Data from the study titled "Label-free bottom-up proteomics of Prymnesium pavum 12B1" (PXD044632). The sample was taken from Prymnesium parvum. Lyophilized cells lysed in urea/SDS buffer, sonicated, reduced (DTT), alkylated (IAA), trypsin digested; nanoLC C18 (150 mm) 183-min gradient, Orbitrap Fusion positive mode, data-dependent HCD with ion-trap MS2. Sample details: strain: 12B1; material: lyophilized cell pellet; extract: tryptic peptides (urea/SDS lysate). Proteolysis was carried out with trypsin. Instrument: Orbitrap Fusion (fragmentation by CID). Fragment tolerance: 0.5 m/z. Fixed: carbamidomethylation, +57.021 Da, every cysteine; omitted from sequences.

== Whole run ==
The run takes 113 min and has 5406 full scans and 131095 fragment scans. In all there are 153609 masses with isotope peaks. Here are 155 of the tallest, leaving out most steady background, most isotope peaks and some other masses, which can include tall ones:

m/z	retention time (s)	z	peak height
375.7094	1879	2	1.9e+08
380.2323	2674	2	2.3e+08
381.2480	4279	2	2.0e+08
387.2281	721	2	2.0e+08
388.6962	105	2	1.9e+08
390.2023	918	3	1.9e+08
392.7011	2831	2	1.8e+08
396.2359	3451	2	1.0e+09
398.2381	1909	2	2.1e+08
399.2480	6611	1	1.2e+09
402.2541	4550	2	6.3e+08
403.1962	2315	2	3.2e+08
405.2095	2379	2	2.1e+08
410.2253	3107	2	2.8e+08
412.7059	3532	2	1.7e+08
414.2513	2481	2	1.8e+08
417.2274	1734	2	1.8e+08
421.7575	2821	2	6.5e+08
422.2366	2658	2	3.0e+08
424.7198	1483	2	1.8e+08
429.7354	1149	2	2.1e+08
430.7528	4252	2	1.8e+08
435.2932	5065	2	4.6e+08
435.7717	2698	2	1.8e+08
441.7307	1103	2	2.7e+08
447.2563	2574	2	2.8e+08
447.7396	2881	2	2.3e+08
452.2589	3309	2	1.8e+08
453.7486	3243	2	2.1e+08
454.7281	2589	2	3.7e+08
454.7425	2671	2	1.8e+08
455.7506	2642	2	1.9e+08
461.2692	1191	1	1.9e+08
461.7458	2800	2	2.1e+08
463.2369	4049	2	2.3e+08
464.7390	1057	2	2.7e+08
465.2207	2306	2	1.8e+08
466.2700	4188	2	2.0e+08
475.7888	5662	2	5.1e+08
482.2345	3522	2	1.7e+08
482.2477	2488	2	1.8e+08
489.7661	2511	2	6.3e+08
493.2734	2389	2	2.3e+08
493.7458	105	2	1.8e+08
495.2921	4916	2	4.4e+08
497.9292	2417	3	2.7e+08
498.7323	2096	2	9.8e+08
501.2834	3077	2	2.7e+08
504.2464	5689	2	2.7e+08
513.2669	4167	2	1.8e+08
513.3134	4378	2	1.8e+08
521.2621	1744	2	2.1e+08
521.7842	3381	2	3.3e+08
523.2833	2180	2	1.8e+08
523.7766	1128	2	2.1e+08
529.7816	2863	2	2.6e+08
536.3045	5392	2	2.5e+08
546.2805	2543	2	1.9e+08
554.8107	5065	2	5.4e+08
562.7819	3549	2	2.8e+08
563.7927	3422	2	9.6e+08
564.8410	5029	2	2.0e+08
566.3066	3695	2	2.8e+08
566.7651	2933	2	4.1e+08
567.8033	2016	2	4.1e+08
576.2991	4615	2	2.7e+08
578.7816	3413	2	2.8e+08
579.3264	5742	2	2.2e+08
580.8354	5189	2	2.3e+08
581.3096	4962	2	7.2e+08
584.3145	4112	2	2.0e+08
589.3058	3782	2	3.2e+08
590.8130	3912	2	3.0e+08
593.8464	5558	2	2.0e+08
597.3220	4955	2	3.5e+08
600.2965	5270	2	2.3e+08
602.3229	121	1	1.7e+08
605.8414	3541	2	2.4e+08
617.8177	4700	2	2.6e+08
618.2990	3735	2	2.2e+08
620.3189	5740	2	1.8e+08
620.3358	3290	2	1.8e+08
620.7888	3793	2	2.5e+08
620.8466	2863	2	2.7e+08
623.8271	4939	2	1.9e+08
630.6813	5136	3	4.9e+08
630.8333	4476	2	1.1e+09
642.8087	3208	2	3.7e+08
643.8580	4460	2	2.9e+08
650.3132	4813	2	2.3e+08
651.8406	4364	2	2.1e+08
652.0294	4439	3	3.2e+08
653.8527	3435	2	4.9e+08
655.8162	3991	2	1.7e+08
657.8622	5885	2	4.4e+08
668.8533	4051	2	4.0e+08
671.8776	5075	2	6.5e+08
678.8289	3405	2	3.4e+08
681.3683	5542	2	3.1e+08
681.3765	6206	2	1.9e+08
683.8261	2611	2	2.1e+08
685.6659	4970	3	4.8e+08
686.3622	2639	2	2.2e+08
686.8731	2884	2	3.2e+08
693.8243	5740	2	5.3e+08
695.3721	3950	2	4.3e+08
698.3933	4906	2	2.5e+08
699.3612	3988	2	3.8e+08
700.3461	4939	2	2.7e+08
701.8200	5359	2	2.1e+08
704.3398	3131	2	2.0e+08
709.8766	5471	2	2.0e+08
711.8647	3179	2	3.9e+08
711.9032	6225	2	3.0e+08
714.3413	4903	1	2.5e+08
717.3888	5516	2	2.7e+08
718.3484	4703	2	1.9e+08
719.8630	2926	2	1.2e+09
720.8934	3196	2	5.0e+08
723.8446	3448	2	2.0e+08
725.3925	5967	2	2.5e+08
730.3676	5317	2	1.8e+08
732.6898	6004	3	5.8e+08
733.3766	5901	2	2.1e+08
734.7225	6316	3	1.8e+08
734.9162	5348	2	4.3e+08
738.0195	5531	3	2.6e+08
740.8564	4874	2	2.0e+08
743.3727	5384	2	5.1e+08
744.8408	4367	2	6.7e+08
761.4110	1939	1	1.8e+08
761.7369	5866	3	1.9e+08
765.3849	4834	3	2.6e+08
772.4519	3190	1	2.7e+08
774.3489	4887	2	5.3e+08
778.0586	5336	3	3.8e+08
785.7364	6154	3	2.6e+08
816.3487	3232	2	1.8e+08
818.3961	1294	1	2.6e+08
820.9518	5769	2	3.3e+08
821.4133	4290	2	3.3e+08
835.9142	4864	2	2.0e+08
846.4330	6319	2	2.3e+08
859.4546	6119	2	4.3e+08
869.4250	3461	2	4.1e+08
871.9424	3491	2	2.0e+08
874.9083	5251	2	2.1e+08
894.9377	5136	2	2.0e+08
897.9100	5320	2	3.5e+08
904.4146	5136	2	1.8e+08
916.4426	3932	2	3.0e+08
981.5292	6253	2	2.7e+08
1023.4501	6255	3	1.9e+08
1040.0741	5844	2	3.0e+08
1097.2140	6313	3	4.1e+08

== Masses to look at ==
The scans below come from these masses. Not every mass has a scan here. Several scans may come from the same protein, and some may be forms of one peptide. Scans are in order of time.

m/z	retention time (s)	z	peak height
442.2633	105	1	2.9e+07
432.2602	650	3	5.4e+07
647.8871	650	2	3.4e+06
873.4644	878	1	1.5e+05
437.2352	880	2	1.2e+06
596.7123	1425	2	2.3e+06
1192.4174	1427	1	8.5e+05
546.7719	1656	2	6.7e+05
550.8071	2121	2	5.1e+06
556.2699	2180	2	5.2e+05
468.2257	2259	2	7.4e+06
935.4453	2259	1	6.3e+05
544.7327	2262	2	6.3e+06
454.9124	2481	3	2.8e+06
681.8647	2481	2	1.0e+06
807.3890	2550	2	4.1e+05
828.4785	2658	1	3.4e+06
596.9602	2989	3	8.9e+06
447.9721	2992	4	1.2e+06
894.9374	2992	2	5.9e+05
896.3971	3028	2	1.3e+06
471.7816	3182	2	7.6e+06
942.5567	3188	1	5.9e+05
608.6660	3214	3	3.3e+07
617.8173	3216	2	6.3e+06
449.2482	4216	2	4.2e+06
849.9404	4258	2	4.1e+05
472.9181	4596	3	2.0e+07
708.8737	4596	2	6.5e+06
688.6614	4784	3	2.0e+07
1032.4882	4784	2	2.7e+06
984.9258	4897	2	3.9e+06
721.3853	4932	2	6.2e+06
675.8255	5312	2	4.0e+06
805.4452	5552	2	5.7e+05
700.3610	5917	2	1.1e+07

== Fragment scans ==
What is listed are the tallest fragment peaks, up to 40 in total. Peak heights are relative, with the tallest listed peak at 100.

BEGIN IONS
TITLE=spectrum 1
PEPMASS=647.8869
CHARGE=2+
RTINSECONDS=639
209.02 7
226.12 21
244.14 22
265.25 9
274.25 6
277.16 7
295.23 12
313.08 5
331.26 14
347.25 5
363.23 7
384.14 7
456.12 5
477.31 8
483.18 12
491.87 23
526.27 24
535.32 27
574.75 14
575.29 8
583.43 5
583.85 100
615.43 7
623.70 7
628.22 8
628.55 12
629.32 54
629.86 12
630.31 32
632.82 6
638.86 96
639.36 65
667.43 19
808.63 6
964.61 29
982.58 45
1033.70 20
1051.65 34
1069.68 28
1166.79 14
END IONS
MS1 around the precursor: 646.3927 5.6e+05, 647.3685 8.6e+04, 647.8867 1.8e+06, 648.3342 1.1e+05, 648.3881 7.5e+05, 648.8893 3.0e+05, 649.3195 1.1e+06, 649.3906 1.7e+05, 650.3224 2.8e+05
Marked peaks: 274.25 (y2), 331.26 (y3), 982.58 (y9), 491.87 (y9(2+)), 808.63 (b8), 964.61 (b9), 347.25 (y6-18(2+)), 295.23 (b3-18), 638.86 (precursor-18(2+))
Putative peptide: ALKLASHSRGVR
Conf.: 0.90
Source protein: Ion transport domain-containing protein (AB1Y20_007957, A0AB34ITA7)

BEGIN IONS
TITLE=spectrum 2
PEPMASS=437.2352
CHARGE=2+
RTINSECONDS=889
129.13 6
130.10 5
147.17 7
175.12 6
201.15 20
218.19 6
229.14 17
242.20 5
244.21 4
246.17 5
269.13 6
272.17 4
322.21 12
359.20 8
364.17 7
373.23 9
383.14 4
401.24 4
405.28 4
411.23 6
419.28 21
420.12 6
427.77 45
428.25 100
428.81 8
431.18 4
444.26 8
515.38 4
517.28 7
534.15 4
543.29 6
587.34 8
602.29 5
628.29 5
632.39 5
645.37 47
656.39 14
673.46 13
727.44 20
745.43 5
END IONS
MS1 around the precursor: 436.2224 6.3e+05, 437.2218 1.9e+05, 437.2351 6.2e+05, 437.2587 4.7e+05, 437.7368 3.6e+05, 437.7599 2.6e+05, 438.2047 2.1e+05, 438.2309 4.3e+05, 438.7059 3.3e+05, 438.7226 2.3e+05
Marked peaks: 147.17 (y1), 246.17 (y2), 517.28 (y5), 645.37 (y7), 229.14 (b2), 628.29 (b7), 727.44 (b8), 129.13 (y1-18), 201.15 (a2), 427.77 (precursor-18(2+))
Putative peptide: VEGAAAEVK
Conf.: 0.98
Source protein: Peptidylamidoglycolate lyase (AB1Y20_020739, A0AB34JYA8)

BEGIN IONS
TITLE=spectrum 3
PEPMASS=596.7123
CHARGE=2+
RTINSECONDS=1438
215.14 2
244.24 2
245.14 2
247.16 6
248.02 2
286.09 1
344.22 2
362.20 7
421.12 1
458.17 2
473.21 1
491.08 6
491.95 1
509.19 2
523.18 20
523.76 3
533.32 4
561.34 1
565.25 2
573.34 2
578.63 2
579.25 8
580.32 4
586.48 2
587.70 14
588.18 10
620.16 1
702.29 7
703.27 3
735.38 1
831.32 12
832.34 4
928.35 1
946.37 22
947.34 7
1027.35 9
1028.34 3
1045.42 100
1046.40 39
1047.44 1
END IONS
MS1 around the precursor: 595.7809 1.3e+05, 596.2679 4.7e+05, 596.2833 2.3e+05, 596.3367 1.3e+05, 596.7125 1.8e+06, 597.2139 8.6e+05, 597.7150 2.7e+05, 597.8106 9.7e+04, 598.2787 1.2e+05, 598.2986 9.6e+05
Marked peaks: 247.16 (y2), 362.20 (y3), 458.17 (b7), 573.34 (b8), 702.29 (b9), 831.32 (b10), 946.37 (b11), 1045.42 (b12), 928.35 (b11-18), 1027.35 (b12-18), 587.70 (precursor-18(2+)), 703.27 (b9+i), 947.34 (b11+i), 1028.34 (b12-18+i), 1046.40 (b12+i)
Putative peptide: GGGGGGDDEEDVE
Conf.: 0.99
Source protein: 40S ribosomal protein S9 (AB1Y20_003902, A0AB34J926)

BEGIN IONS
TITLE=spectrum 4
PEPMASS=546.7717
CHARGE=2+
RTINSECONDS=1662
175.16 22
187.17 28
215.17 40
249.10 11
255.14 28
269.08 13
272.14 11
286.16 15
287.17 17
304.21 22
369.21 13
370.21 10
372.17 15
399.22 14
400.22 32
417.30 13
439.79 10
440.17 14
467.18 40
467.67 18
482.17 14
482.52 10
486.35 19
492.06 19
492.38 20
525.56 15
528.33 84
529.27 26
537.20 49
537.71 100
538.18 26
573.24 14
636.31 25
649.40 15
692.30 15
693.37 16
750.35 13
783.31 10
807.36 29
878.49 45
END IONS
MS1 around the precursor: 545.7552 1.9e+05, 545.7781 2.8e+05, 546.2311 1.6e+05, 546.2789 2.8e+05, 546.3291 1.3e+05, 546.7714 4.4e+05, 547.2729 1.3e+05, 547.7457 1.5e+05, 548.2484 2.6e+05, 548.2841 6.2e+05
Marked peaks: 175.16 (y1), 492.38 (y4), 636.31 (y6), 750.35 (y7), 807.36 (y8), 878.49 (y9), 439.79 (y9(2+)), 215.17 (b2), 286.16 (b3), 187.17 (a2), 537.71 (precursor-18(2+))
Putative peptide: TLAGNGSPGYR
Conf.: 0.99
Source protein: Peptidylamidoglycolate lyase (AB1Y20_020739, A0AB34JYA8)

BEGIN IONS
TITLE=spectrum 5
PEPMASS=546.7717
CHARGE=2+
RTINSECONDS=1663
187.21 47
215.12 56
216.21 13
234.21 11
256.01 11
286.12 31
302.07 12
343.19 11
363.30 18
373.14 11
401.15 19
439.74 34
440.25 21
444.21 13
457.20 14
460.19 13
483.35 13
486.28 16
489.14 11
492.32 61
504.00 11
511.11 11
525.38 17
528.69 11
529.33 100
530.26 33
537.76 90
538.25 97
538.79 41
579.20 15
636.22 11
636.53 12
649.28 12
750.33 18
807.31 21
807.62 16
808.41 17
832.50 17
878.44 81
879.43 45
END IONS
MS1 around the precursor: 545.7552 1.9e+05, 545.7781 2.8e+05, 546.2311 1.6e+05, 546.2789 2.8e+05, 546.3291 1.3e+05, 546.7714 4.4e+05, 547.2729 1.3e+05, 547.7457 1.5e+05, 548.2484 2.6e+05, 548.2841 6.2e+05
Same precursor as scan 4 and at about the same time. Shared peaks include that scan's b2, b3, y4, y6, y7, y8, y9 and y9(2+).
Marked peaks: 492.32 (y4), 579.20 (y5), 636.22 (y6), 750.33 (y7), 807.31 (y8), 878.44 (y9), 439.74 (y9(2+)), 215.12 (b2), 286.12 (b3), 343.19 (b4), 457.20 (b5), 187.21 (a2), 486.28 (a6), 537.76 (precursor-18(2+)), 879.43 (y9+i)
Putative peptide: TLAGNGSPGYR
Conf.: 0.99
Source protein: Peptidylamidoglycolate lyase (AB1Y20_020739, A0AB34JYA8)

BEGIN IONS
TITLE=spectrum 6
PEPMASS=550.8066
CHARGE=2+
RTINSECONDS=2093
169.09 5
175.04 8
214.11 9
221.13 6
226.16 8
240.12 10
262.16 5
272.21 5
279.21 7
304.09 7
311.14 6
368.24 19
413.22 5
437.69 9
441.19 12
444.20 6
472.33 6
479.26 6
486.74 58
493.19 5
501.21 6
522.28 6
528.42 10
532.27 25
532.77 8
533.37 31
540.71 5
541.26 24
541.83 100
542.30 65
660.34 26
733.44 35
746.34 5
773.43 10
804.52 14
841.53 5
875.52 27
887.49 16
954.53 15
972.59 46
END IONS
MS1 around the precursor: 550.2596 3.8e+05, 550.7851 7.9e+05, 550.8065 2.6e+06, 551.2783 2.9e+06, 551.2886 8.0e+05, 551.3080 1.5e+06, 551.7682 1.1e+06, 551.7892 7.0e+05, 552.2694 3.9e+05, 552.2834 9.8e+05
Marked peaks: 733.44 (y7), 804.52 (y8), 875.52 (y9), 972.59 (y10), 486.74 (y10(2+)), 226.16 (b2), 368.24 (b4), 841.53 (b9), 954.53 (b10), 532.27 (y5-17), 279.21 (b3-18), 541.83 (precursor-18(2+))
Putative peptide: KPAAPSMASLK
Conf.: 0.95
Source protein: ENTH domain-containing protein (AB1Y20_006029, A0AB34J237)

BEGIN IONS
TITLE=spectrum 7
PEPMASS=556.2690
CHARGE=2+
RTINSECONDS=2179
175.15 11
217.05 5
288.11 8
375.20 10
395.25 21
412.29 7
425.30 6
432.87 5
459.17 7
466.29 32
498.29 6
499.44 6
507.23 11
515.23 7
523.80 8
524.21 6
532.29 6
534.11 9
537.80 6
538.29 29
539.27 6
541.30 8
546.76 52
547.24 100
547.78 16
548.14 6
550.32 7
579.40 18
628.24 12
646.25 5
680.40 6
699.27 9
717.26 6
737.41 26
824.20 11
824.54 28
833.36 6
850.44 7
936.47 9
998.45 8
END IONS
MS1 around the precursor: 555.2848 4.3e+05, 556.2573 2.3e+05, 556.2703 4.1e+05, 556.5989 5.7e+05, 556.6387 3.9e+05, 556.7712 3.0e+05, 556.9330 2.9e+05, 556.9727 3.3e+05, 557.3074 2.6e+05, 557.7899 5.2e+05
Marked peaks: 175.15 (y1), 395.25 (y3), 466.29 (y4), 579.40 (y5), 680.40 (y6), 737.41 (y7), 824.54 (y8), 288.11 (b3), 375.20 (b4), 646.25 (b7), 717.26 (b8), 936.47 (y9-17), 515.23 (b6-18), 628.24 (b7-18), 547.24 (precursor-18(2+))
Putative peptide: TGESGTIAGYR
Conf.: 0.99
Source protein: G-protein coupled receptors family 3 profile domain-containing protein (AB1Y20_013811, A0AB34IG49)

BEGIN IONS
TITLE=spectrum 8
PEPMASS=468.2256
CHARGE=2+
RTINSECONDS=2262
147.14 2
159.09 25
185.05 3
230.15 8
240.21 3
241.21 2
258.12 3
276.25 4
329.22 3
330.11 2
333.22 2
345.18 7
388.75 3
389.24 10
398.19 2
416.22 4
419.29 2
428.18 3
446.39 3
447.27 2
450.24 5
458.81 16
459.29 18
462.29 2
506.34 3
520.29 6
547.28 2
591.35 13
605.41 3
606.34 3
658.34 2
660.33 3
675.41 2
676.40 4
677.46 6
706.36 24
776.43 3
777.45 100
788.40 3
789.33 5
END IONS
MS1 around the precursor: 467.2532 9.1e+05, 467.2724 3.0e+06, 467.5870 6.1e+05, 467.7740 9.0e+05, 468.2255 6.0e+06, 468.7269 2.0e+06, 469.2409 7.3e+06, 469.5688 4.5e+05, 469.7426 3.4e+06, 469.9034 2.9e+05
Marked peaks: 147.14 (y1), 276.25 (y2), 389.24 (y3), 520.29 (y4), 591.35 (y5), 706.36 (y6), 777.45 (y7), 159.09 (b2), 230.15 (b3), 345.18 (b4), 416.22 (b5), 547.28 (b6), 660.33 (b7), 789.33 (b8), 258.12 (y2-18), 398.19 (b5-18), 459.29 (precursor-18(2+))
Putative peptide: SAADAMLEK
Conf.: 0.99
Source protein: ENTH domain-containing protein (AB1Y20_006029, A0AB34J237)

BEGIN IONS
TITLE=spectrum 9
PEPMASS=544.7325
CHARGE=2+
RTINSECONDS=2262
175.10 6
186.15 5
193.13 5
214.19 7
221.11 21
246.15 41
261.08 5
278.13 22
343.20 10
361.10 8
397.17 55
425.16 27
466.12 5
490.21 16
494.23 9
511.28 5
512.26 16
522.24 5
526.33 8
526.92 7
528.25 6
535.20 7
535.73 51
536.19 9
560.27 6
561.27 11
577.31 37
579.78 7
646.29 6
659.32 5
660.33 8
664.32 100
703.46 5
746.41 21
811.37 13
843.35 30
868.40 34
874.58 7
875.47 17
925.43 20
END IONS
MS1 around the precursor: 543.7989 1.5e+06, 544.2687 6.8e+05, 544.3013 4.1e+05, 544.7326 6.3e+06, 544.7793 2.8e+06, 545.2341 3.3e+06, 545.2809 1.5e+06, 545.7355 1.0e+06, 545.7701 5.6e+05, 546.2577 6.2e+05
Marked peaks: 175.10 (y1), 246.15 (y2), 361.10 (y3), 490.21 (y4), 577.31 (y5), 664.32 (y6), 811.37 (y7), 868.40 (y8), 925.43 (y9), 221.11 (b2), 278.13 (b3), 425.16 (b4), 512.26 (b5), 843.35 (b8), 343.20 (y3-18), 560.27 (y5-17), 646.29 (y6-18), 261.08 (b3-17), 494.23 (b5-18), 193.13 (a2), 397.17 (a4 or y7-18(2+)), 535.73 (precursor-18(2+))
Putative peptide: YGGFSSEDAR
Conf.: 0.99
Source protein: ENTH domain-containing protein (AB1Y20_006029, A0AB34J237)

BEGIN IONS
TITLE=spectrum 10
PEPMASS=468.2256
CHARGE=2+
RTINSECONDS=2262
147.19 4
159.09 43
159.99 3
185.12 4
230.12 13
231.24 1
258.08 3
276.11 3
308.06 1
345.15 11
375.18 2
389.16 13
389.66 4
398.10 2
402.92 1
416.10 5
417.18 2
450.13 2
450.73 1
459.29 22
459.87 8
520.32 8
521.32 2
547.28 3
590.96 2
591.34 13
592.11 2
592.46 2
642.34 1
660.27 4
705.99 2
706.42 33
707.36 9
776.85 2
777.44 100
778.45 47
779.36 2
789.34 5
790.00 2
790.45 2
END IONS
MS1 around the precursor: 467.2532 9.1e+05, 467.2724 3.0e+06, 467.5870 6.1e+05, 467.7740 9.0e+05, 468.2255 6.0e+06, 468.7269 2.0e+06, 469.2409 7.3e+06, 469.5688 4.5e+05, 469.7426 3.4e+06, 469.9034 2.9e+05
The same precursor as scan 8 and at about the same time. The peaks in common include scan 8's b8, y1, y2, y3, y4, y5, y6 and y7.
Marked peaks: 147.19 (y1), 276.11 (y2), 389.16 (y3), 520.32 (y4), 591.34 (y5), 706.42 (y6), 777.44 (y7), 159.09 (b2), 230.12 (b3), 345.15 (b4), 416.10 (b5), 547.28 (b6), 660.27 (b7), 789.34 (b8), 258.08 (y2-18), 459.29 (precursor-18(2+)), 417.18 (b5+i), 521.32 (y4+i), 707.36 (y6+i), 778.45 (y7+i)
Putative peptide: SAADAMLEK
Conf.: 0.99
Source protein: ENTH domain-containing protein (AB1Y20_006029, A0AB34J237)

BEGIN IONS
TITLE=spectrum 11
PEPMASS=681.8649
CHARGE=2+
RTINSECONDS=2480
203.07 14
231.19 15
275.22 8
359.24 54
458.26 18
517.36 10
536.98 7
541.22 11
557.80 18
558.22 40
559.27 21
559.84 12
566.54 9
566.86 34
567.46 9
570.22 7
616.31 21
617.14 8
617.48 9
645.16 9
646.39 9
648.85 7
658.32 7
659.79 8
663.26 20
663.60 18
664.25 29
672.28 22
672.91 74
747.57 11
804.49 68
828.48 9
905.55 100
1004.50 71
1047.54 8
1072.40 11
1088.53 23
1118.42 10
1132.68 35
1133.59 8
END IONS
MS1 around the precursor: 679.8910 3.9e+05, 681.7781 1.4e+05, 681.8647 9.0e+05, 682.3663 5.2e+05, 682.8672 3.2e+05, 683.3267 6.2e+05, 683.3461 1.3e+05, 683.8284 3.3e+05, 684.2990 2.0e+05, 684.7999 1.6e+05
Marked peaks: 275.22 (y2), 517.36 (y4), 646.39 (y5), 747.57 (y6), 804.49 (y7), 905.55 (y8), 1004.50 (y9), 1132.68 (y10), 566.86 (y10(2+)), 231.19 (b2), 359.24 (b3), 458.26 (b4), 559.27 (b5), 616.31 (b6), 1088.53 (b10), 557.80 (y10-18(2+)), 541.22 (b5-18), 828.48 (b8-18), 203.07 (a2), 672.91 (precursor-18(2+)), 617.14 (b6+i), 1133.59 (y10+i)
Putative peptide: MVQVTGTELEKK
Conf.: 0.99
Source protein: ENTH domain-containing protein (AB1Y20_006029, A0AB34J237)

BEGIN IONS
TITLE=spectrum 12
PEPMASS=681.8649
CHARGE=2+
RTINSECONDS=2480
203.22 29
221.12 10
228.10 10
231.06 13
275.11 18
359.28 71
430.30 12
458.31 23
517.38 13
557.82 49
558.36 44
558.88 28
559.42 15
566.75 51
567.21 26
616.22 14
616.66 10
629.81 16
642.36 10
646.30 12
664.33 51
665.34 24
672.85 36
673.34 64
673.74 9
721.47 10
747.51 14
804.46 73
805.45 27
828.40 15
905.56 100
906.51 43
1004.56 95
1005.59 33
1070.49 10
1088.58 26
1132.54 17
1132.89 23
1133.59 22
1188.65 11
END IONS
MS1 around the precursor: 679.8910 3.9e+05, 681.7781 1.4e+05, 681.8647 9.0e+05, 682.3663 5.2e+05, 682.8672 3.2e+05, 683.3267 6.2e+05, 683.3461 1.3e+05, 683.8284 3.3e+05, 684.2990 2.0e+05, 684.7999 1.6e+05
The same precursor as scan 11 and at about the same time. Recurring here: that scan's y4, y5, y6, y7, y8, y9, y10 and y10(2+).
Marked peaks: 275.11 (y2), 517.38 (y4), 646.30 (y5), 747.51 (y6), 804.46 (y7), 905.56 (y8), 1004.56 (y9), 1132.89 (y10), 566.75 (y10(2+)), 616.66 (y11(2+)), 231.06 (b2), 359.28 (b3), 458.31 (b4), 616.22 (b6), 1088.58 (b10), 828.40 (b8-18), 1070.49 (b10-18), 203.22 (a2), 430.30 (a4), 1188.65 (a11), 673.34 (precursor-18(2+)), 805.45 (y7+i), 906.51 (y8+i), 1005.59 (y9+i)
Putative peptide: MVQVTGTELEKK
Conf.: 0.99
Source protein: ENTH domain-containing protein (AB1Y20_006029, A0AB34J237)

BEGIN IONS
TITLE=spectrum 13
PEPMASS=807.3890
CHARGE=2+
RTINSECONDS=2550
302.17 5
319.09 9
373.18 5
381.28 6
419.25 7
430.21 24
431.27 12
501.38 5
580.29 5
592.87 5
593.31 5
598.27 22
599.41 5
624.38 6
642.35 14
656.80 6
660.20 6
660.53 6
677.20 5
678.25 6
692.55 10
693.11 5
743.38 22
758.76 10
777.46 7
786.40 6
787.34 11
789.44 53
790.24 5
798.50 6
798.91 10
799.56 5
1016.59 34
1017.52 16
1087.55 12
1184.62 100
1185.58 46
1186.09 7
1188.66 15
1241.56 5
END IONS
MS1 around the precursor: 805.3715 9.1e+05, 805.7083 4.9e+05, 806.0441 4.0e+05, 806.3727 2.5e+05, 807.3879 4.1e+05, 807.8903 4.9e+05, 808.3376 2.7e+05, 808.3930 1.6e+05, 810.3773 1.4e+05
Marked peaks: 777.46 (y7), 1016.59 (y10), 1087.55 (y11), 1184.62 (y12), 592.87 (y12(2+)), 656.80 (y13(2+)), 692.55 (y14(2+)), 302.17 (b3), 430.21 (b4), 598.27 (b6), 580.29 (b6-18), 677.20 (b7-18), 678.25 (b7-17), 798.50 (precursor-18(2+)), 599.41 (b6+i), 1017.52 (y10+i), 1185.58 (y12+i)
Putative peptide: TEAQPAPAADSEASLR
Conf.: 0.90
Source protein: FHA domain-containing protein (AB1Y20_006479, A0AB34IXV0)

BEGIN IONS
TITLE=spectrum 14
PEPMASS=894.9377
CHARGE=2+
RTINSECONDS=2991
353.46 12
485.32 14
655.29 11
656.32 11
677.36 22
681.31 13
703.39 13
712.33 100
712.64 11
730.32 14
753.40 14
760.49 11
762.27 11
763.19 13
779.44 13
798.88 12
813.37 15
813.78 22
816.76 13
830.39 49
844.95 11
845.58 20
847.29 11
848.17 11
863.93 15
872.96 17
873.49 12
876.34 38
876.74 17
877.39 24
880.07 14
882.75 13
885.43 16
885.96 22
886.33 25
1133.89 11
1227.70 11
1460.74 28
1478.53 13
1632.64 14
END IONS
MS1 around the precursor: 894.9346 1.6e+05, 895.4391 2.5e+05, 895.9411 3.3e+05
Marked peaks: 485.32 (y4), 712.33 (y14(2+)), 873.49 (b8), 1460.74 (b14), 779.44 (b15(2+)), 703.39 (y14-18(2+)), 885.96 (precursor-18(2+))
Putative peptide: HIDFATTSPYGGGRPGR
Conf.: 0.90
Source protein: 40S ribosomal protein S9 (AB1Y20_003902, A0AB34J926)

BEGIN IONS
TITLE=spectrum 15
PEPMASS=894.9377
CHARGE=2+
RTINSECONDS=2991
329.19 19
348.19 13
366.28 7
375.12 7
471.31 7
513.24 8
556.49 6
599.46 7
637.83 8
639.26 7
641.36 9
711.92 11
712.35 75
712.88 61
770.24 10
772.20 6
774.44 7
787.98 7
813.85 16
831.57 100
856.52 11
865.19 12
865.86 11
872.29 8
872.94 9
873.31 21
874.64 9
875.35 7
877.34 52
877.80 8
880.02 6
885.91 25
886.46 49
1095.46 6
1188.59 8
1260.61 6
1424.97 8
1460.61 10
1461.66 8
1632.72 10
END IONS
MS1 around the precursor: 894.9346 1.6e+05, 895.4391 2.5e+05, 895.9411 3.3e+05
The same precursor as scan 14 and at about the same time. The peaks in common include that scan's b8, b14 and y14(2+).
Marked peaks: 329.19 (y3), 599.46 (y6), 712.35 (y14(2+)), 366.28 (b3), 513.24 (b4), 873.31 (b8), 1460.61 (b14), 639.26 (y7-17), 1188.59 (y12-17), 348.19 (b3-18), 770.24 (y15(2+) or b15-18(2+)), 885.91 (precursor-18(2+)), 1461.66 (b14+i)
Putative peptide: HIDFATTSPYGGGRPGR
Conf.: 0.90
Source protein: 40S ribosomal protein S9 (AB1Y20_003902, A0AB34J926)

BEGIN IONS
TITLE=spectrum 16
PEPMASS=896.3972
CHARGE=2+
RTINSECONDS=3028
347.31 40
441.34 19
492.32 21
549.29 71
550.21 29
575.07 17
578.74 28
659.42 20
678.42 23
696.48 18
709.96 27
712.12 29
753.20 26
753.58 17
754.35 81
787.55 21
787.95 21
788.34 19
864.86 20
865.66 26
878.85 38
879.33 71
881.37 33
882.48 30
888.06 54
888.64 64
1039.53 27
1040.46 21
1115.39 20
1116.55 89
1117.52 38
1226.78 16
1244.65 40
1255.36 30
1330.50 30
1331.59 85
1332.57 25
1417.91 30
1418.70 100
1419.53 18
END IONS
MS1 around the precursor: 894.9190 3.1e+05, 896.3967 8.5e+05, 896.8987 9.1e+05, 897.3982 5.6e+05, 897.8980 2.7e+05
Marked peaks: 492.32 (y5), 696.48 (y7), 753.20 (y8), 881.37 (y9), 441.34 (y9(2+)), 1115.39 (y11), 1330.50 (y13), 787.55 (y16(2+)), 1039.53 (b10), 678.42 (y7-18), 659.42 (b7-18), 347.31 (a4), 549.29 (y6 or b6), 1040.46 (b10+i)
Putative peptide: FAGVSSQSM[+15.9949]QGFGNSGSK
Conf.: 0.99
Source protein: ENTH domain-containing protein (AB1Y20_006029, A0AB34J237)

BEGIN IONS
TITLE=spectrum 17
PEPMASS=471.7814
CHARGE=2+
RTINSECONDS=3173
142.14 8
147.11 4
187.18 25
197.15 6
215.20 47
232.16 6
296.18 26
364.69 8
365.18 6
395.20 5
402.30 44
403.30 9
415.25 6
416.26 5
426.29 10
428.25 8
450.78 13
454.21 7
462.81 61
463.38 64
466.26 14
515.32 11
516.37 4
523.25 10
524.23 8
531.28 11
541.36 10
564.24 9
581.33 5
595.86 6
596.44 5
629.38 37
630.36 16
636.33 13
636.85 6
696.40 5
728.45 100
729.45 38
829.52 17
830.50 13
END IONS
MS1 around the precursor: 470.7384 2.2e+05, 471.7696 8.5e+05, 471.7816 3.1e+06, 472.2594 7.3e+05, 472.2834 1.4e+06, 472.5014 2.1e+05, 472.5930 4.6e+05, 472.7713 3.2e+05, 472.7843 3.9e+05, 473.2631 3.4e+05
Marked peaks: 147.11 (y1), 402.30 (y4), 515.32 (y5), 629.38 (y6), 728.45 (y7), 364.69 (y7(2+)), 829.52 (y8), 415.25 (y8(2+)), 215.20 (b2), 428.25 (b4), 541.36 (b5), 197.15 (b2-18), 296.18 (b3-18), 523.25 (b5-18), 187.18 (a2), 462.81 (precursor-18(2+)), 403.30 (y4+i), 516.37 (y5+i), 630.36 (y6+i), 729.45 (y7+i)
Putative peptide: ITVNLPASK
Conf.: 0.99
Source protein: ENTH domain-containing protein (AB1Y20_006029, A0AB34J237)

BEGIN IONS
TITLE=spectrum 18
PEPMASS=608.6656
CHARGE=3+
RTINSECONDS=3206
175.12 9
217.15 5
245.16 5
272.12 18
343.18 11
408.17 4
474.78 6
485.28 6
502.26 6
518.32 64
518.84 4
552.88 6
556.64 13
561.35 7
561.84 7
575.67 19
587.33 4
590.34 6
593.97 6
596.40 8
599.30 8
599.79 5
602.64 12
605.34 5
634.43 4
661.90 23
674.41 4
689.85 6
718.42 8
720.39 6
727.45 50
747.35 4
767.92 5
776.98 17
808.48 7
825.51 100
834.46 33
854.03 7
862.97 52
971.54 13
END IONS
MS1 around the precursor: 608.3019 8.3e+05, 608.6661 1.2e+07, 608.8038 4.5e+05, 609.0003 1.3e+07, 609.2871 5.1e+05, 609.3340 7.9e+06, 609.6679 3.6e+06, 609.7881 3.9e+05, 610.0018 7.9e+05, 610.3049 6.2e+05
Marked peaks: nothing assigned
Putative peptide: no reliable match

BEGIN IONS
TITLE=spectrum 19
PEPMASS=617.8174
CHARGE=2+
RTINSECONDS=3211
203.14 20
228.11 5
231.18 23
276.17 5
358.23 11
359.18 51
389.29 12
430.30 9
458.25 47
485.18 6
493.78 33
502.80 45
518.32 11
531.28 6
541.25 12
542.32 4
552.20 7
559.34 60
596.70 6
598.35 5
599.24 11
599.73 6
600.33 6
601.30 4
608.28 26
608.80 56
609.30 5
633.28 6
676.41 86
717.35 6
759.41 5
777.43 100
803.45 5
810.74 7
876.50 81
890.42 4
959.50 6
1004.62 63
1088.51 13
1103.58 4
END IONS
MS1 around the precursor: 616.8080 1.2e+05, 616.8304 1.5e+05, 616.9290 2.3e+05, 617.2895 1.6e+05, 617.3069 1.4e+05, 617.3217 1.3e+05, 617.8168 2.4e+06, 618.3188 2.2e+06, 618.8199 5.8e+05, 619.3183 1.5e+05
Compared with scan 11, the neutral mass is about 128.10 Da lighter. The peaks in common include scan 11's b2, b3, b4, b5 and b10. Moved by the same mass: scan 11's y4 to 389.29 (y3 here), y5 to 518.32 (y4 here), y7 to 676.41 (y6 here), y8 to 777.43 (y7 here), y9 to 876.50 (y8 here).
Marked peaks: 276.17 (y2), 389.29 (y3), 518.32 (y4), 676.41 (y6), 777.43 (y7), 876.50 (y8), 1004.62 (y9), 502.80 (y9(2+)), 1103.58 (y10), 231.18 (b2), 359.18 (b3), 458.25 (b4), 559.34 (b5), 717.35 (b7), 959.50 (b9), 1088.51 (b10), 759.41 (y7-18), 493.78 (y9-18(2+)), 541.25 (b5-18), 598.35 (b6-18), 599.24 (b6-17), 203.14 (a2), 430.30 (a4), 531.28 (a5), 608.80 (precursor-18(2+))
Putative peptide: MVQVTGTELEK
Conf.: 0.99
Source protein: ENTH domain-containing protein (AB1Y20_006029, A0AB34J237)

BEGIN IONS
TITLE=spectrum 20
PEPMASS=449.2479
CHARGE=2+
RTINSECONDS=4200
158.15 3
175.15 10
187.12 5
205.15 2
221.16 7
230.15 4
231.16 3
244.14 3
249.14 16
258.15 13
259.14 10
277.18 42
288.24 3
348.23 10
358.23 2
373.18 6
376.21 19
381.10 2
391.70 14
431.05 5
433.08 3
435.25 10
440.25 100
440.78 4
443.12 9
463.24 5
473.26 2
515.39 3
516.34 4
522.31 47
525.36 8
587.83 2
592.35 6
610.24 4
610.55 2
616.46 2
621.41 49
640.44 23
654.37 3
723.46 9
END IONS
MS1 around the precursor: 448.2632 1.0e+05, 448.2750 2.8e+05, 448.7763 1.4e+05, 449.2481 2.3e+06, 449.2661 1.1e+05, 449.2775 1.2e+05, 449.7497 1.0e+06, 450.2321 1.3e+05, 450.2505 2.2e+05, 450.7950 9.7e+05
Marked peaks: 175.15 (y1), 288.24 (y2), 435.25 (y3), 522.31 (y4), 621.41 (y5), 277.18 (b2), 376.21 (b3), 463.24 (b4), 610.24 (b5), 723.46 (b6), 158.15 (y1-17), 358.23 (b3-18), 592.35 (b5-18), 249.14 (a2), 348.23 (a3), 440.25 (precursor-18(2+))
Putative peptide: [+42.0106]-PHVSFLR
Conf.: 0.99
Source protein: 40S ribosomal protein S9 (AB1Y20_003902, A0AB34J926)

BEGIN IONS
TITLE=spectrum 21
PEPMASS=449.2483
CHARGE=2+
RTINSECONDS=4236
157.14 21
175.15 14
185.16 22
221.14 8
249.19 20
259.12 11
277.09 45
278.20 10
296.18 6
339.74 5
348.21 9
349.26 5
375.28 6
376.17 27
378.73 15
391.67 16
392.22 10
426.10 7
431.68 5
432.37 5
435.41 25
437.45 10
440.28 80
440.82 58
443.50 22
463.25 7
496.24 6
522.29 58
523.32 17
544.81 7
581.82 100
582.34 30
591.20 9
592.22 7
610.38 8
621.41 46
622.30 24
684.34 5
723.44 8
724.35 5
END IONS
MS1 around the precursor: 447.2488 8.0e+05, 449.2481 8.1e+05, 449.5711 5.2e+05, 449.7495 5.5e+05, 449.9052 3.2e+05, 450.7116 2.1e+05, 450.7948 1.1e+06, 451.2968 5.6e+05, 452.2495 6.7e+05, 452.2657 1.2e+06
Same precursor as scan 20. Shared peaks include that scan's b3, b4, b5, b6, y1, y3, y4 and y5.
Marked peaks: 175.15 (y1), 435.41 (y3), 522.29 (y4), 621.41 (y5), 277.09 (b2), 376.17 (b3), 463.25 (b4), 610.38 (b5), 723.44 (b6), 157.14 (y1-18), 259.12 (b2-18), 249.19 (a2), 348.21 (a3), 440.28 (precursor-18(2+)), 523.32 (y4+i), 622.30 (y5+i), 724.35 (b6+i)
Putative peptide: [+42.0106]-PHVSFLR
Conf.: 0.99
Source protein: 40S ribosomal protein S9 (AB1Y20_003902, A0AB34J926)

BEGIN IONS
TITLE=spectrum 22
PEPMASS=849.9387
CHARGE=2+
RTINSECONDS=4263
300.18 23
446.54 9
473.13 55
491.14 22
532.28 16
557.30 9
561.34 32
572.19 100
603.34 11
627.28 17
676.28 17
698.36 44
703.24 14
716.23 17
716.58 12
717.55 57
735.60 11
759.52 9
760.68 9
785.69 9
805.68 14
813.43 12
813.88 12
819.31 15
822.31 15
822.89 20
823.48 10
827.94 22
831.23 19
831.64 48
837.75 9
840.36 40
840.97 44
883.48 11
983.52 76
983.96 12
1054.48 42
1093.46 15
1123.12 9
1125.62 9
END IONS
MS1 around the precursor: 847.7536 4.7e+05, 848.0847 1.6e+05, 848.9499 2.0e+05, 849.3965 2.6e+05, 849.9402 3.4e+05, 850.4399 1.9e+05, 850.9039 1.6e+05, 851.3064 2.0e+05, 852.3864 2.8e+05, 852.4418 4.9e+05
Marked peaks: 603.34 (y5), 983.52 (y9), 1054.48 (y10), 1125.62 (y11), 716.23 (b9), 813.43 (b10), 627.28 (b8-18), 698.36 (b9-18), 840.97 (precursor-18(2+))
Putative peptide: AAGLGFGAAPPDATQVQK
Conf.: 0.90
Source protein: FHA domain-containing protein (AB1Y20_006479, A0AB34IXV0)

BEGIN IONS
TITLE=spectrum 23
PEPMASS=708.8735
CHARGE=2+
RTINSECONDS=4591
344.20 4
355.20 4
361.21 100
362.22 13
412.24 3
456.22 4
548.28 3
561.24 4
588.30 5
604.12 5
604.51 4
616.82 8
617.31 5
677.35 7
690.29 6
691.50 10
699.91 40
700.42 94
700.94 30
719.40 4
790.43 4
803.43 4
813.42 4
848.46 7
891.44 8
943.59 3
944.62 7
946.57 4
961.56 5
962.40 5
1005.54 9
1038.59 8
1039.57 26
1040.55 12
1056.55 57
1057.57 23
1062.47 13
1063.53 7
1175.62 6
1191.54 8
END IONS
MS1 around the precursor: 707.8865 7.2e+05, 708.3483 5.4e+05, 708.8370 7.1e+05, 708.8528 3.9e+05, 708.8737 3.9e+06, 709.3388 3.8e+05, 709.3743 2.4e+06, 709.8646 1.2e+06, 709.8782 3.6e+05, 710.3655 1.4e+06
Marked peaks: 361.21 (y2), 604.51 (y4), 719.40 (y5), 848.46 (y6), 961.56 (y7), 1062.47 (y8), 1175.62 (y9), 588.30 (y9(2+)), 355.20 (b3), 456.22 (b4), 813.42 (b7), 1056.55 (b9), 344.20 (y2-17), 943.59 (y7-18), 1038.59 (b9-18), 1039.57 (b9-17), 699.91 (precursor-18(2+)), 362.22 (y2+i), 1040.55 (b9-17+i), 1057.57 (b9+i), 1063.53 (y8+i)
Putative peptide: QLLTLEDKDWR
Conf.: 0.99
Source protein: 40S ribosomal protein S9 (AB1Y20_003902, A0AB34J926)

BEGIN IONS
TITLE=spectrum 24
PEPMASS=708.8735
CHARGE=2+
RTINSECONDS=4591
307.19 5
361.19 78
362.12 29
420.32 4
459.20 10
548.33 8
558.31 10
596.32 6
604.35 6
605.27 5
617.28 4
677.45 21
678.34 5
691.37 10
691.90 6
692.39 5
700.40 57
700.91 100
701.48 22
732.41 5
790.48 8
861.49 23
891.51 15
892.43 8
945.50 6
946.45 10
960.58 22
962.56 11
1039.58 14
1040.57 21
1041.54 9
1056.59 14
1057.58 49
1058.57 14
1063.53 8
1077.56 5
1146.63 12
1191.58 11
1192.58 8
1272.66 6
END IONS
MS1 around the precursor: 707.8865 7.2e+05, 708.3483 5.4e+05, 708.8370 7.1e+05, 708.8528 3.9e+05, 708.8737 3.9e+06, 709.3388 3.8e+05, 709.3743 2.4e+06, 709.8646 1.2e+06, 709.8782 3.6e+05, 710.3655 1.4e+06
Same precursor as scan 23 and at about the same time. Shared peaks include that scan's b9, y2 and y4.
Marked peaks: 361.19 (y2), 604.35 (y4), 1056.59 (b9), 459.20 (y3-17), 1039.58 (b9-17)
Putative peptide: QLLTLEDKDWR
Conf.: 0.60
Source protein: 40S ribosomal protein S9 (AB1Y20_003902, A0AB34J926), if the peptide is right

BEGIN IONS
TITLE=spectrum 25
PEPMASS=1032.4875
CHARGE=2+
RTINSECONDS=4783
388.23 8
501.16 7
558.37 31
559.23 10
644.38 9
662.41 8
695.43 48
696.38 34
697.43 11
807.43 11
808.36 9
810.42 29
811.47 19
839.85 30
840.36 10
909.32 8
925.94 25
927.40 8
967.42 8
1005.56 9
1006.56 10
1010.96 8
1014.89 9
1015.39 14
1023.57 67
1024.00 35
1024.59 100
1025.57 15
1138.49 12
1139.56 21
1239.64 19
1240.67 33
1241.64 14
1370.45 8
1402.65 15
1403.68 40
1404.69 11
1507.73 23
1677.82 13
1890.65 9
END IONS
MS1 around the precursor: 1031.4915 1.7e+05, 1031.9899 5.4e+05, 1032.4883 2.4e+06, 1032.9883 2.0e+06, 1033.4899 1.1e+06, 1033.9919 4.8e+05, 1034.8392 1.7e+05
Marked peaks: 388.23 (y3), 501.16 (y4), 558.37 (y5), 695.43 (y6), 810.42 (y7), 1239.64 (y12), 1402.65 (y13), 1677.82 (y15), 839.85 (y15(2+)), 662.41 (b6), 1005.56 (y10-18), 1006.56 (y10-17), 644.38 (b6-18), 807.43 (b7-18), 1138.49 (y11 or b11-17), 559.23 (y5+i), 811.47 (y7+i)
Putative peptide: TLGDFQYTDGGVDHGINVR
Conf.: 0.99
Source protein: ENTH domain-containing protein (AB1Y20_006029, A0AB34J237)

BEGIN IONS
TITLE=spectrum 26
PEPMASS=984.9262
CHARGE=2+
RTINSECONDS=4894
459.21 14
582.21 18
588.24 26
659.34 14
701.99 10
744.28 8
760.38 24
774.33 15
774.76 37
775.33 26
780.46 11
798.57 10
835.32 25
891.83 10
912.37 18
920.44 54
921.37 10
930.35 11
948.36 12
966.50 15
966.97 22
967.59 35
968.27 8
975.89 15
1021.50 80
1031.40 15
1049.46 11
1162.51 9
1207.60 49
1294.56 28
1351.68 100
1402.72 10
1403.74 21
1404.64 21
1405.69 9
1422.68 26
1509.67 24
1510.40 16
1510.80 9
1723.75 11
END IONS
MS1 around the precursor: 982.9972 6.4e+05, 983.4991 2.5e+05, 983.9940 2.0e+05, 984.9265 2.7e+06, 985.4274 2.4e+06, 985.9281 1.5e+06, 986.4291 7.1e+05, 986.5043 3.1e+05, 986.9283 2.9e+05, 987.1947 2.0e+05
Marked peaks: 459.21 (y4), 588.24 (y5), 659.34 (y6), 760.38 (y7), 920.44 (y8), 1021.50 (y9), 1207.60 (y10), 1294.56 (y11), 1351.68 (y12), 1422.68 (y13), 1509.67 (y14), 835.32 (y15(2+)), 891.83 (y16(2+)), 948.36 (b9), 1049.46 (b10), 1723.75 (b16), 744.28 (b8-18), 930.35 (b9-18), 1031.40 (b10-18), 975.89 (precursor-18(2+)), 921.37 (y8+i)
Putative peptide: EGICSAGSWTCTAENVAR
Conf.: 0.99
Source protein: Peptidase C1A papain C-terminal domain-containing protein (AB1Y20_021412, A0AB34JL53)

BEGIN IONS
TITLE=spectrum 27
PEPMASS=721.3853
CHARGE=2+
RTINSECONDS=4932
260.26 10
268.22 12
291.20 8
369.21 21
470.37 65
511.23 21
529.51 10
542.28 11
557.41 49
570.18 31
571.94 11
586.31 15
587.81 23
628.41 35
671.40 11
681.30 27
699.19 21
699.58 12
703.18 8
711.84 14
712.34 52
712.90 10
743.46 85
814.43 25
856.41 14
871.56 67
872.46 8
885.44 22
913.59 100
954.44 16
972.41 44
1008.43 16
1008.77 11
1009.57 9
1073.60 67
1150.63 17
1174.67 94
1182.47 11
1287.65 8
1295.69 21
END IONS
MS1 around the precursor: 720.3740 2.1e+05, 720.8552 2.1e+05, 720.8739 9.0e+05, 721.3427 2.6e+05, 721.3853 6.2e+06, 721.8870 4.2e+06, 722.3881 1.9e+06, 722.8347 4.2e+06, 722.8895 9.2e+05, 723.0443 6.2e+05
Marked peaks: 260.26 (y2), 470.37 (y4), 557.41 (y5), 628.41 (y6), 743.46 (y7), 856.41 (y8), 913.59 (y9), 1073.60 (y10), 1174.67 (y11), 587.81 (y11(2+)), 1287.65 (y12), 268.22 (b3), 369.21 (b4), 586.31 (b6), 814.43 (b8), 885.44 (b9), 972.41 (b10), 1182.47 (b12), 1295.69 (b13), 511.23 (b5-18), 681.30 (b7-18), 954.44 (b10-18), 671.40 (a7), 712.34 (precursor-18(2+))
Putative peptide: GPITCGIDASPILK
Conf.: 0.99
Source protein: Peptidase C1A papain C-terminal domain-containing protein (AB1Y20_021412, A0AB34JL53)

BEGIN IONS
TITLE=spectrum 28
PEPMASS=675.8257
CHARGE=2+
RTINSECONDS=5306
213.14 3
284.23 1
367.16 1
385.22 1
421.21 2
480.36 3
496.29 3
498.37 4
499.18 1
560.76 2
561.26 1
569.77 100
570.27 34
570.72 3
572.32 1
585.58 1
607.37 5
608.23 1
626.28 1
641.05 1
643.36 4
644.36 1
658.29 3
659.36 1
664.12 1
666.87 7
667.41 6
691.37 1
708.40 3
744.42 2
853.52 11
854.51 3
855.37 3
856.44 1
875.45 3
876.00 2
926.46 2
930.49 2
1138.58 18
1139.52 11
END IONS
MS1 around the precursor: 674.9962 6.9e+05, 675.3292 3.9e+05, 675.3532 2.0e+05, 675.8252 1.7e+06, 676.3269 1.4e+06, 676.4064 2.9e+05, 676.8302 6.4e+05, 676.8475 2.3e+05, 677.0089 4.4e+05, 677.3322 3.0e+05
Marked peaks: 421.21 (y3), 607.37 (y4), 708.40 (y5), 855.37 (y6), 1138.58 (y9), 569.77 (y9(2+)), 213.14 (b2), 496.29 (b5), 643.36 (b6), 744.42 (b7), 930.49 (b8), 560.76 (y9-18(2+)), 666.87 (precursor-18(2+)), 608.23 (y4+i), 644.36 (b6+i), 856.44 (y6+i), 1139.52 (y9+i)
Putative peptide: VLPDAFTWCNK
Conf.: 0.99
Source protein: Peptidase C1A papain C-terminal domain-containing protein (AB1Y20_021412, A0AB34JL53)

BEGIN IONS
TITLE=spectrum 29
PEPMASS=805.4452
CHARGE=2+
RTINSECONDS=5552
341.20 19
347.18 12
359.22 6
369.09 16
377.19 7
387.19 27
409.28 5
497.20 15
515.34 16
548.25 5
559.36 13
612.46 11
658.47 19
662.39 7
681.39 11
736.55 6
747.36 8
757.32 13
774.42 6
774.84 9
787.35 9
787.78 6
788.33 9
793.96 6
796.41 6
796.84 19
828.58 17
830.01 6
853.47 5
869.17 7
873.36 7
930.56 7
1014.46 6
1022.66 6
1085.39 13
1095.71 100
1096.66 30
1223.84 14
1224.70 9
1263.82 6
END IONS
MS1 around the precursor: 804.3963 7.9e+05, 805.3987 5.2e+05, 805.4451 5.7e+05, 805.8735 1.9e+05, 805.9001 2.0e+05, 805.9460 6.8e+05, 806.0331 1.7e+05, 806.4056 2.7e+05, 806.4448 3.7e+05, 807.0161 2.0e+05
Marked peaks: 347.18 (y3), 559.36 (y5), 658.47 (y6), 828.58 (y8), 1095.71 (y11), 1223.84 (y12), 387.19 (b4), 515.34 (b5), 853.47 (b9), 1263.82 (b13), 497.20 (b5-18), 359.22 (a4), 612.46 (b6 or y12(2+)), 796.84 (precursor-18(2+)), 1096.66 (y11+i), 1224.70 (y12+i)
Putative peptide: ETGVQPGLAVVLVGDR
Conf.: 0.99
Source protein: Methenyltetrahydrofolate cyclohydrolase (AB1Y20_013000, A0AB34IN25)

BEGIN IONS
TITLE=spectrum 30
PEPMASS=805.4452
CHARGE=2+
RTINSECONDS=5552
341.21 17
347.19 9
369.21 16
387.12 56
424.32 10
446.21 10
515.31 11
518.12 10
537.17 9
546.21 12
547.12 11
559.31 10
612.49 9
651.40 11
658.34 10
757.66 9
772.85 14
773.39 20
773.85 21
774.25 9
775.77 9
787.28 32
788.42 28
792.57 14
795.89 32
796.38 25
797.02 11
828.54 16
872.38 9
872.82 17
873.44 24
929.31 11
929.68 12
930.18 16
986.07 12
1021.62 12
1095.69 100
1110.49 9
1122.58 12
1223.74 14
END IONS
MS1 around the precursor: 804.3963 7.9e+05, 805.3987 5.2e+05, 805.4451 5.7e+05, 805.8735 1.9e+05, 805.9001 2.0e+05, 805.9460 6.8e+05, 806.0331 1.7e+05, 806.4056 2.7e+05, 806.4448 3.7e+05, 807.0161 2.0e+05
The same precursor as scan 29 and at about the same time. Recurring here: that scan's b4, b5, y3, y5, y6, y8, y11 and y12.
Marked peaks: 347.19 (y3), 446.21 (y4), 559.31 (y5), 658.34 (y6), 757.66 (y7), 828.54 (y8), 1095.69 (y11), 1223.74 (y12), 387.12 (b4), 515.31 (b5), 369.21 (b4-18), 651.40 (b7-18), 612.49 (b6 or y12(2+)), 796.38 (precursor-18(2+))
Putative peptide: ETGVQPGLAVVLVGDR
Conf.: 0.99
Source protein: Methenyltetrahydrofolate cyclohydrolase (AB1Y20_013000, A0AB34IN25)

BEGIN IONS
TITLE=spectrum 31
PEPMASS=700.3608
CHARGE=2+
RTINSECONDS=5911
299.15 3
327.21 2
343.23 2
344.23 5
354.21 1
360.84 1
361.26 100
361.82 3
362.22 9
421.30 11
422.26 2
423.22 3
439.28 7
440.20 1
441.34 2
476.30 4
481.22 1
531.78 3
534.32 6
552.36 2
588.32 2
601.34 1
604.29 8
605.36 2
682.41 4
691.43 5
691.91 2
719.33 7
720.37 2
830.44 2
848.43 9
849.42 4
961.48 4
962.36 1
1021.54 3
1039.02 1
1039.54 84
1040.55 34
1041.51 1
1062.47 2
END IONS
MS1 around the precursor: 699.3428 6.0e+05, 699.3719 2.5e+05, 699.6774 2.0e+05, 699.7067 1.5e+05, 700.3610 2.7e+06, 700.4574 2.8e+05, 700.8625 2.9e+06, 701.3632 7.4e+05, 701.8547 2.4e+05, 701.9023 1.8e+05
Relative to scan 23, the neutral mass is about 17.03 Da lighter. Recurring here: that scan's y2, y4, y5, y6, y7 and y8. Shifted by that mass: scan 23's b4 to 439.28, b9 to 1039.54.
Marked peaks: 361.26 (y2), 476.30 (y3), 604.29 (y4), 719.33 (y5), 848.43 (y6), 961.48 (y7), 1062.47 (y8), 531.78 (y8(2+)), 439.28 (b4), 552.36 (b5), 1039.54 (b9), 344.23 (y2-17), 421.30 (b4-18), 534.32 (b5-18), 1021.54 (b9-18), 691.43 (precursor-18(2+)), 440.20 (b4+i), 605.36 (y4+i), 720.37 (y5+i), 849.42 (y6+i), 962.36 (y7+i), 1040.55 (b9+i)
Putative peptide: [-17.0265]-QLLTLEDKDWR
Conf.: 0.99
Source protein: 40S ribosomal protein S9 (AB1Y20_003902, A0AB34J926)

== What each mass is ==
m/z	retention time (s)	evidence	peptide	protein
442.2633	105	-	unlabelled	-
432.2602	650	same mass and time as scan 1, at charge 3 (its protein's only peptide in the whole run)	ALKLASHSRGVR	Ion transport domain-containing protein (A0AB34ITA7) (rests on one peptide)
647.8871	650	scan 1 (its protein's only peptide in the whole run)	ALKLASHSRGVR	Ion transport domain-containing protein (A0AB34ITA7) (rests on one peptide)
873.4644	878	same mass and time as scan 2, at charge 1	VEGAAAEVK	Peptidylamidoglycolate lyase (A0AB34JYA8)
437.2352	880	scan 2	VEGAAAEVK	Peptidylamidoglycolate lyase (A0AB34JYA8)
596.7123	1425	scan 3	GGGGGGDDEEDVE	40S ribosomal protein S9 (A0AB34J926)
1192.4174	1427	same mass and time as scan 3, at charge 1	GGGGGGDDEEDVE	40S ribosomal protein S9 (A0AB34J926)
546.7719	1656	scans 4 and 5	TLAGNGSPGYR	Peptidylamidoglycolate lyase (A0AB34JYA8)
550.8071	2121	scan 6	KPAAPSMASLK	ENTH domain-containing protein (A0AB34J237)
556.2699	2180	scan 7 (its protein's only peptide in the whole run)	TGESGTIAGYR	G-protein coupled receptors family 3 profile domain-containing protein (A0AB34IG49) (rests on one peptide)
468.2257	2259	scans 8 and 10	SAADAMLEK	ENTH domain-containing protein (A0AB34J237)
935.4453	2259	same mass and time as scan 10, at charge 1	SAADAMLEK	ENTH domain-containing protein (A0AB34J237)
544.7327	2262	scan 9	YGGFSSEDAR	ENTH domain-containing protein (A0AB34J237)
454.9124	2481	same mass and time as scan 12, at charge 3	MVQVTGTELEKK	ENTH domain-containing protein (A0AB34J237)
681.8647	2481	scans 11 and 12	MVQVTGTELEKK	ENTH domain-containing protein (A0AB34J237)
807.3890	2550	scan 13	TEAQPAPAADSEASLR	FHA domain-containing protein (A0AB34IXV0)
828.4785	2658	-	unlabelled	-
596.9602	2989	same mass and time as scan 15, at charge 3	HIDFATTSPYGGGRPGR	40S ribosomal protein S9 (A0AB34J926)
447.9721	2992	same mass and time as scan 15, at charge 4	HIDFATTSPYGGGRPGR	40S ribosomal protein S9 (A0AB34J926)
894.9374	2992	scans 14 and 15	HIDFATTSPYGGGRPGR	40S ribosomal protein S9 (A0AB34J926)
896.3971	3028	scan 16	FAGVSSQSM[+15.9949]QGFGNSGSK	ENTH domain-containing protein (A0AB34J237)
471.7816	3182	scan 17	ITVNLPASK	ENTH domain-containing protein (A0AB34J237)
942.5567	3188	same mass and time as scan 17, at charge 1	ITVNLPASK	ENTH domain-containing protein (A0AB34J237)
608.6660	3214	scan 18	unlabelled	-
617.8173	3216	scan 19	MVQVTGTELEK	ENTH domain-containing protein (A0AB34J237)
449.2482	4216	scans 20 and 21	[+42.0106]-PHVSFLR	40S ribosomal protein S9 (A0AB34J926)
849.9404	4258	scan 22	AAGLGFGAAPPDATQVQK	FHA domain-containing protein (A0AB34IXV0)
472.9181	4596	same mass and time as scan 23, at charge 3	QLLTLEDKDWR	40S ribosomal protein S9 (A0AB34J926)
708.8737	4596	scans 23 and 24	QLLTLEDKDWR	40S ribosomal protein S9 (A0AB34J926)
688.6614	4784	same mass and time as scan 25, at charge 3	TLGDFQYTDGGVDHGINVR	ENTH domain-containing protein (A0AB34J237)
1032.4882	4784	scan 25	TLGDFQYTDGGVDHGINVR	ENTH domain-containing protein (A0AB34J237)
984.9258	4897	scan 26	EGICSAGSWTCTAENVAR	Peptidase C1A papain C-terminal domain-containing protein (A0AB34JL53)
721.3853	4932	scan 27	GPITCGIDASPILK	Peptidase C1A papain C-terminal domain-containing protein (A0AB34JL53)
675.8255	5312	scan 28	VLPDAFTWCNK	Peptidase C1A papain C-terminal domain-containing protein (A0AB34JL53)
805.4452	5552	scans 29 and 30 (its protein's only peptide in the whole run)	ETGVQPGLAVVLVGDR	Methenyltetrahydrofolate cyclohydrolase (A0AB34IN25) (rests on one peptide)
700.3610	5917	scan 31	[-17.0265]-QLLTLEDKDWR	40S ribosomal protein S9 (A0AB34J926)

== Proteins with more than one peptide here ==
- Scans 2, 4 and 5: 2 peptides of Peptidylamidoglycolate lyase (AB1Y20_020739, A0AB34JYA8). These scans cover residues 145-153 and 396-406 of its 567 residues.
- Scans 3, 14, 15, 20, 21, 23 and 31: 4 peptides of 40S ribosomal protein S9 (AB1Y20_003902, A0AB34J926). These scans cover residues 2-8, 60-70, 157-173 and 183-195 of its 195 residues. Scan 24 may belong here too.
- Scans 6, 8, 9, 10, 11, 12, 16, 17, 19 and 25: 8 peptides of ENTH domain-containing protein (AB1Y20_006029, A0AB34J237). These scans cover residues 65-76, 158-176, 206-233, 273-281, 443-451 and 470-480 of its 623 residues.
- Scans 13 and 22: 2 peptides of FHA domain-containing protein (AB1Y20_006479, A0AB34IXV0). These scans cover residues 321-336 and 580-597 of its 684 residues.
- Scans 26, 27 and 28: 3 peptides of Peptidase C1A papain C-terminal domain-containing protein (AB1Y20_021412, A0AB34JL53). These scans cover residues 54-64, 164-181 and 223-236 of its 331 residues.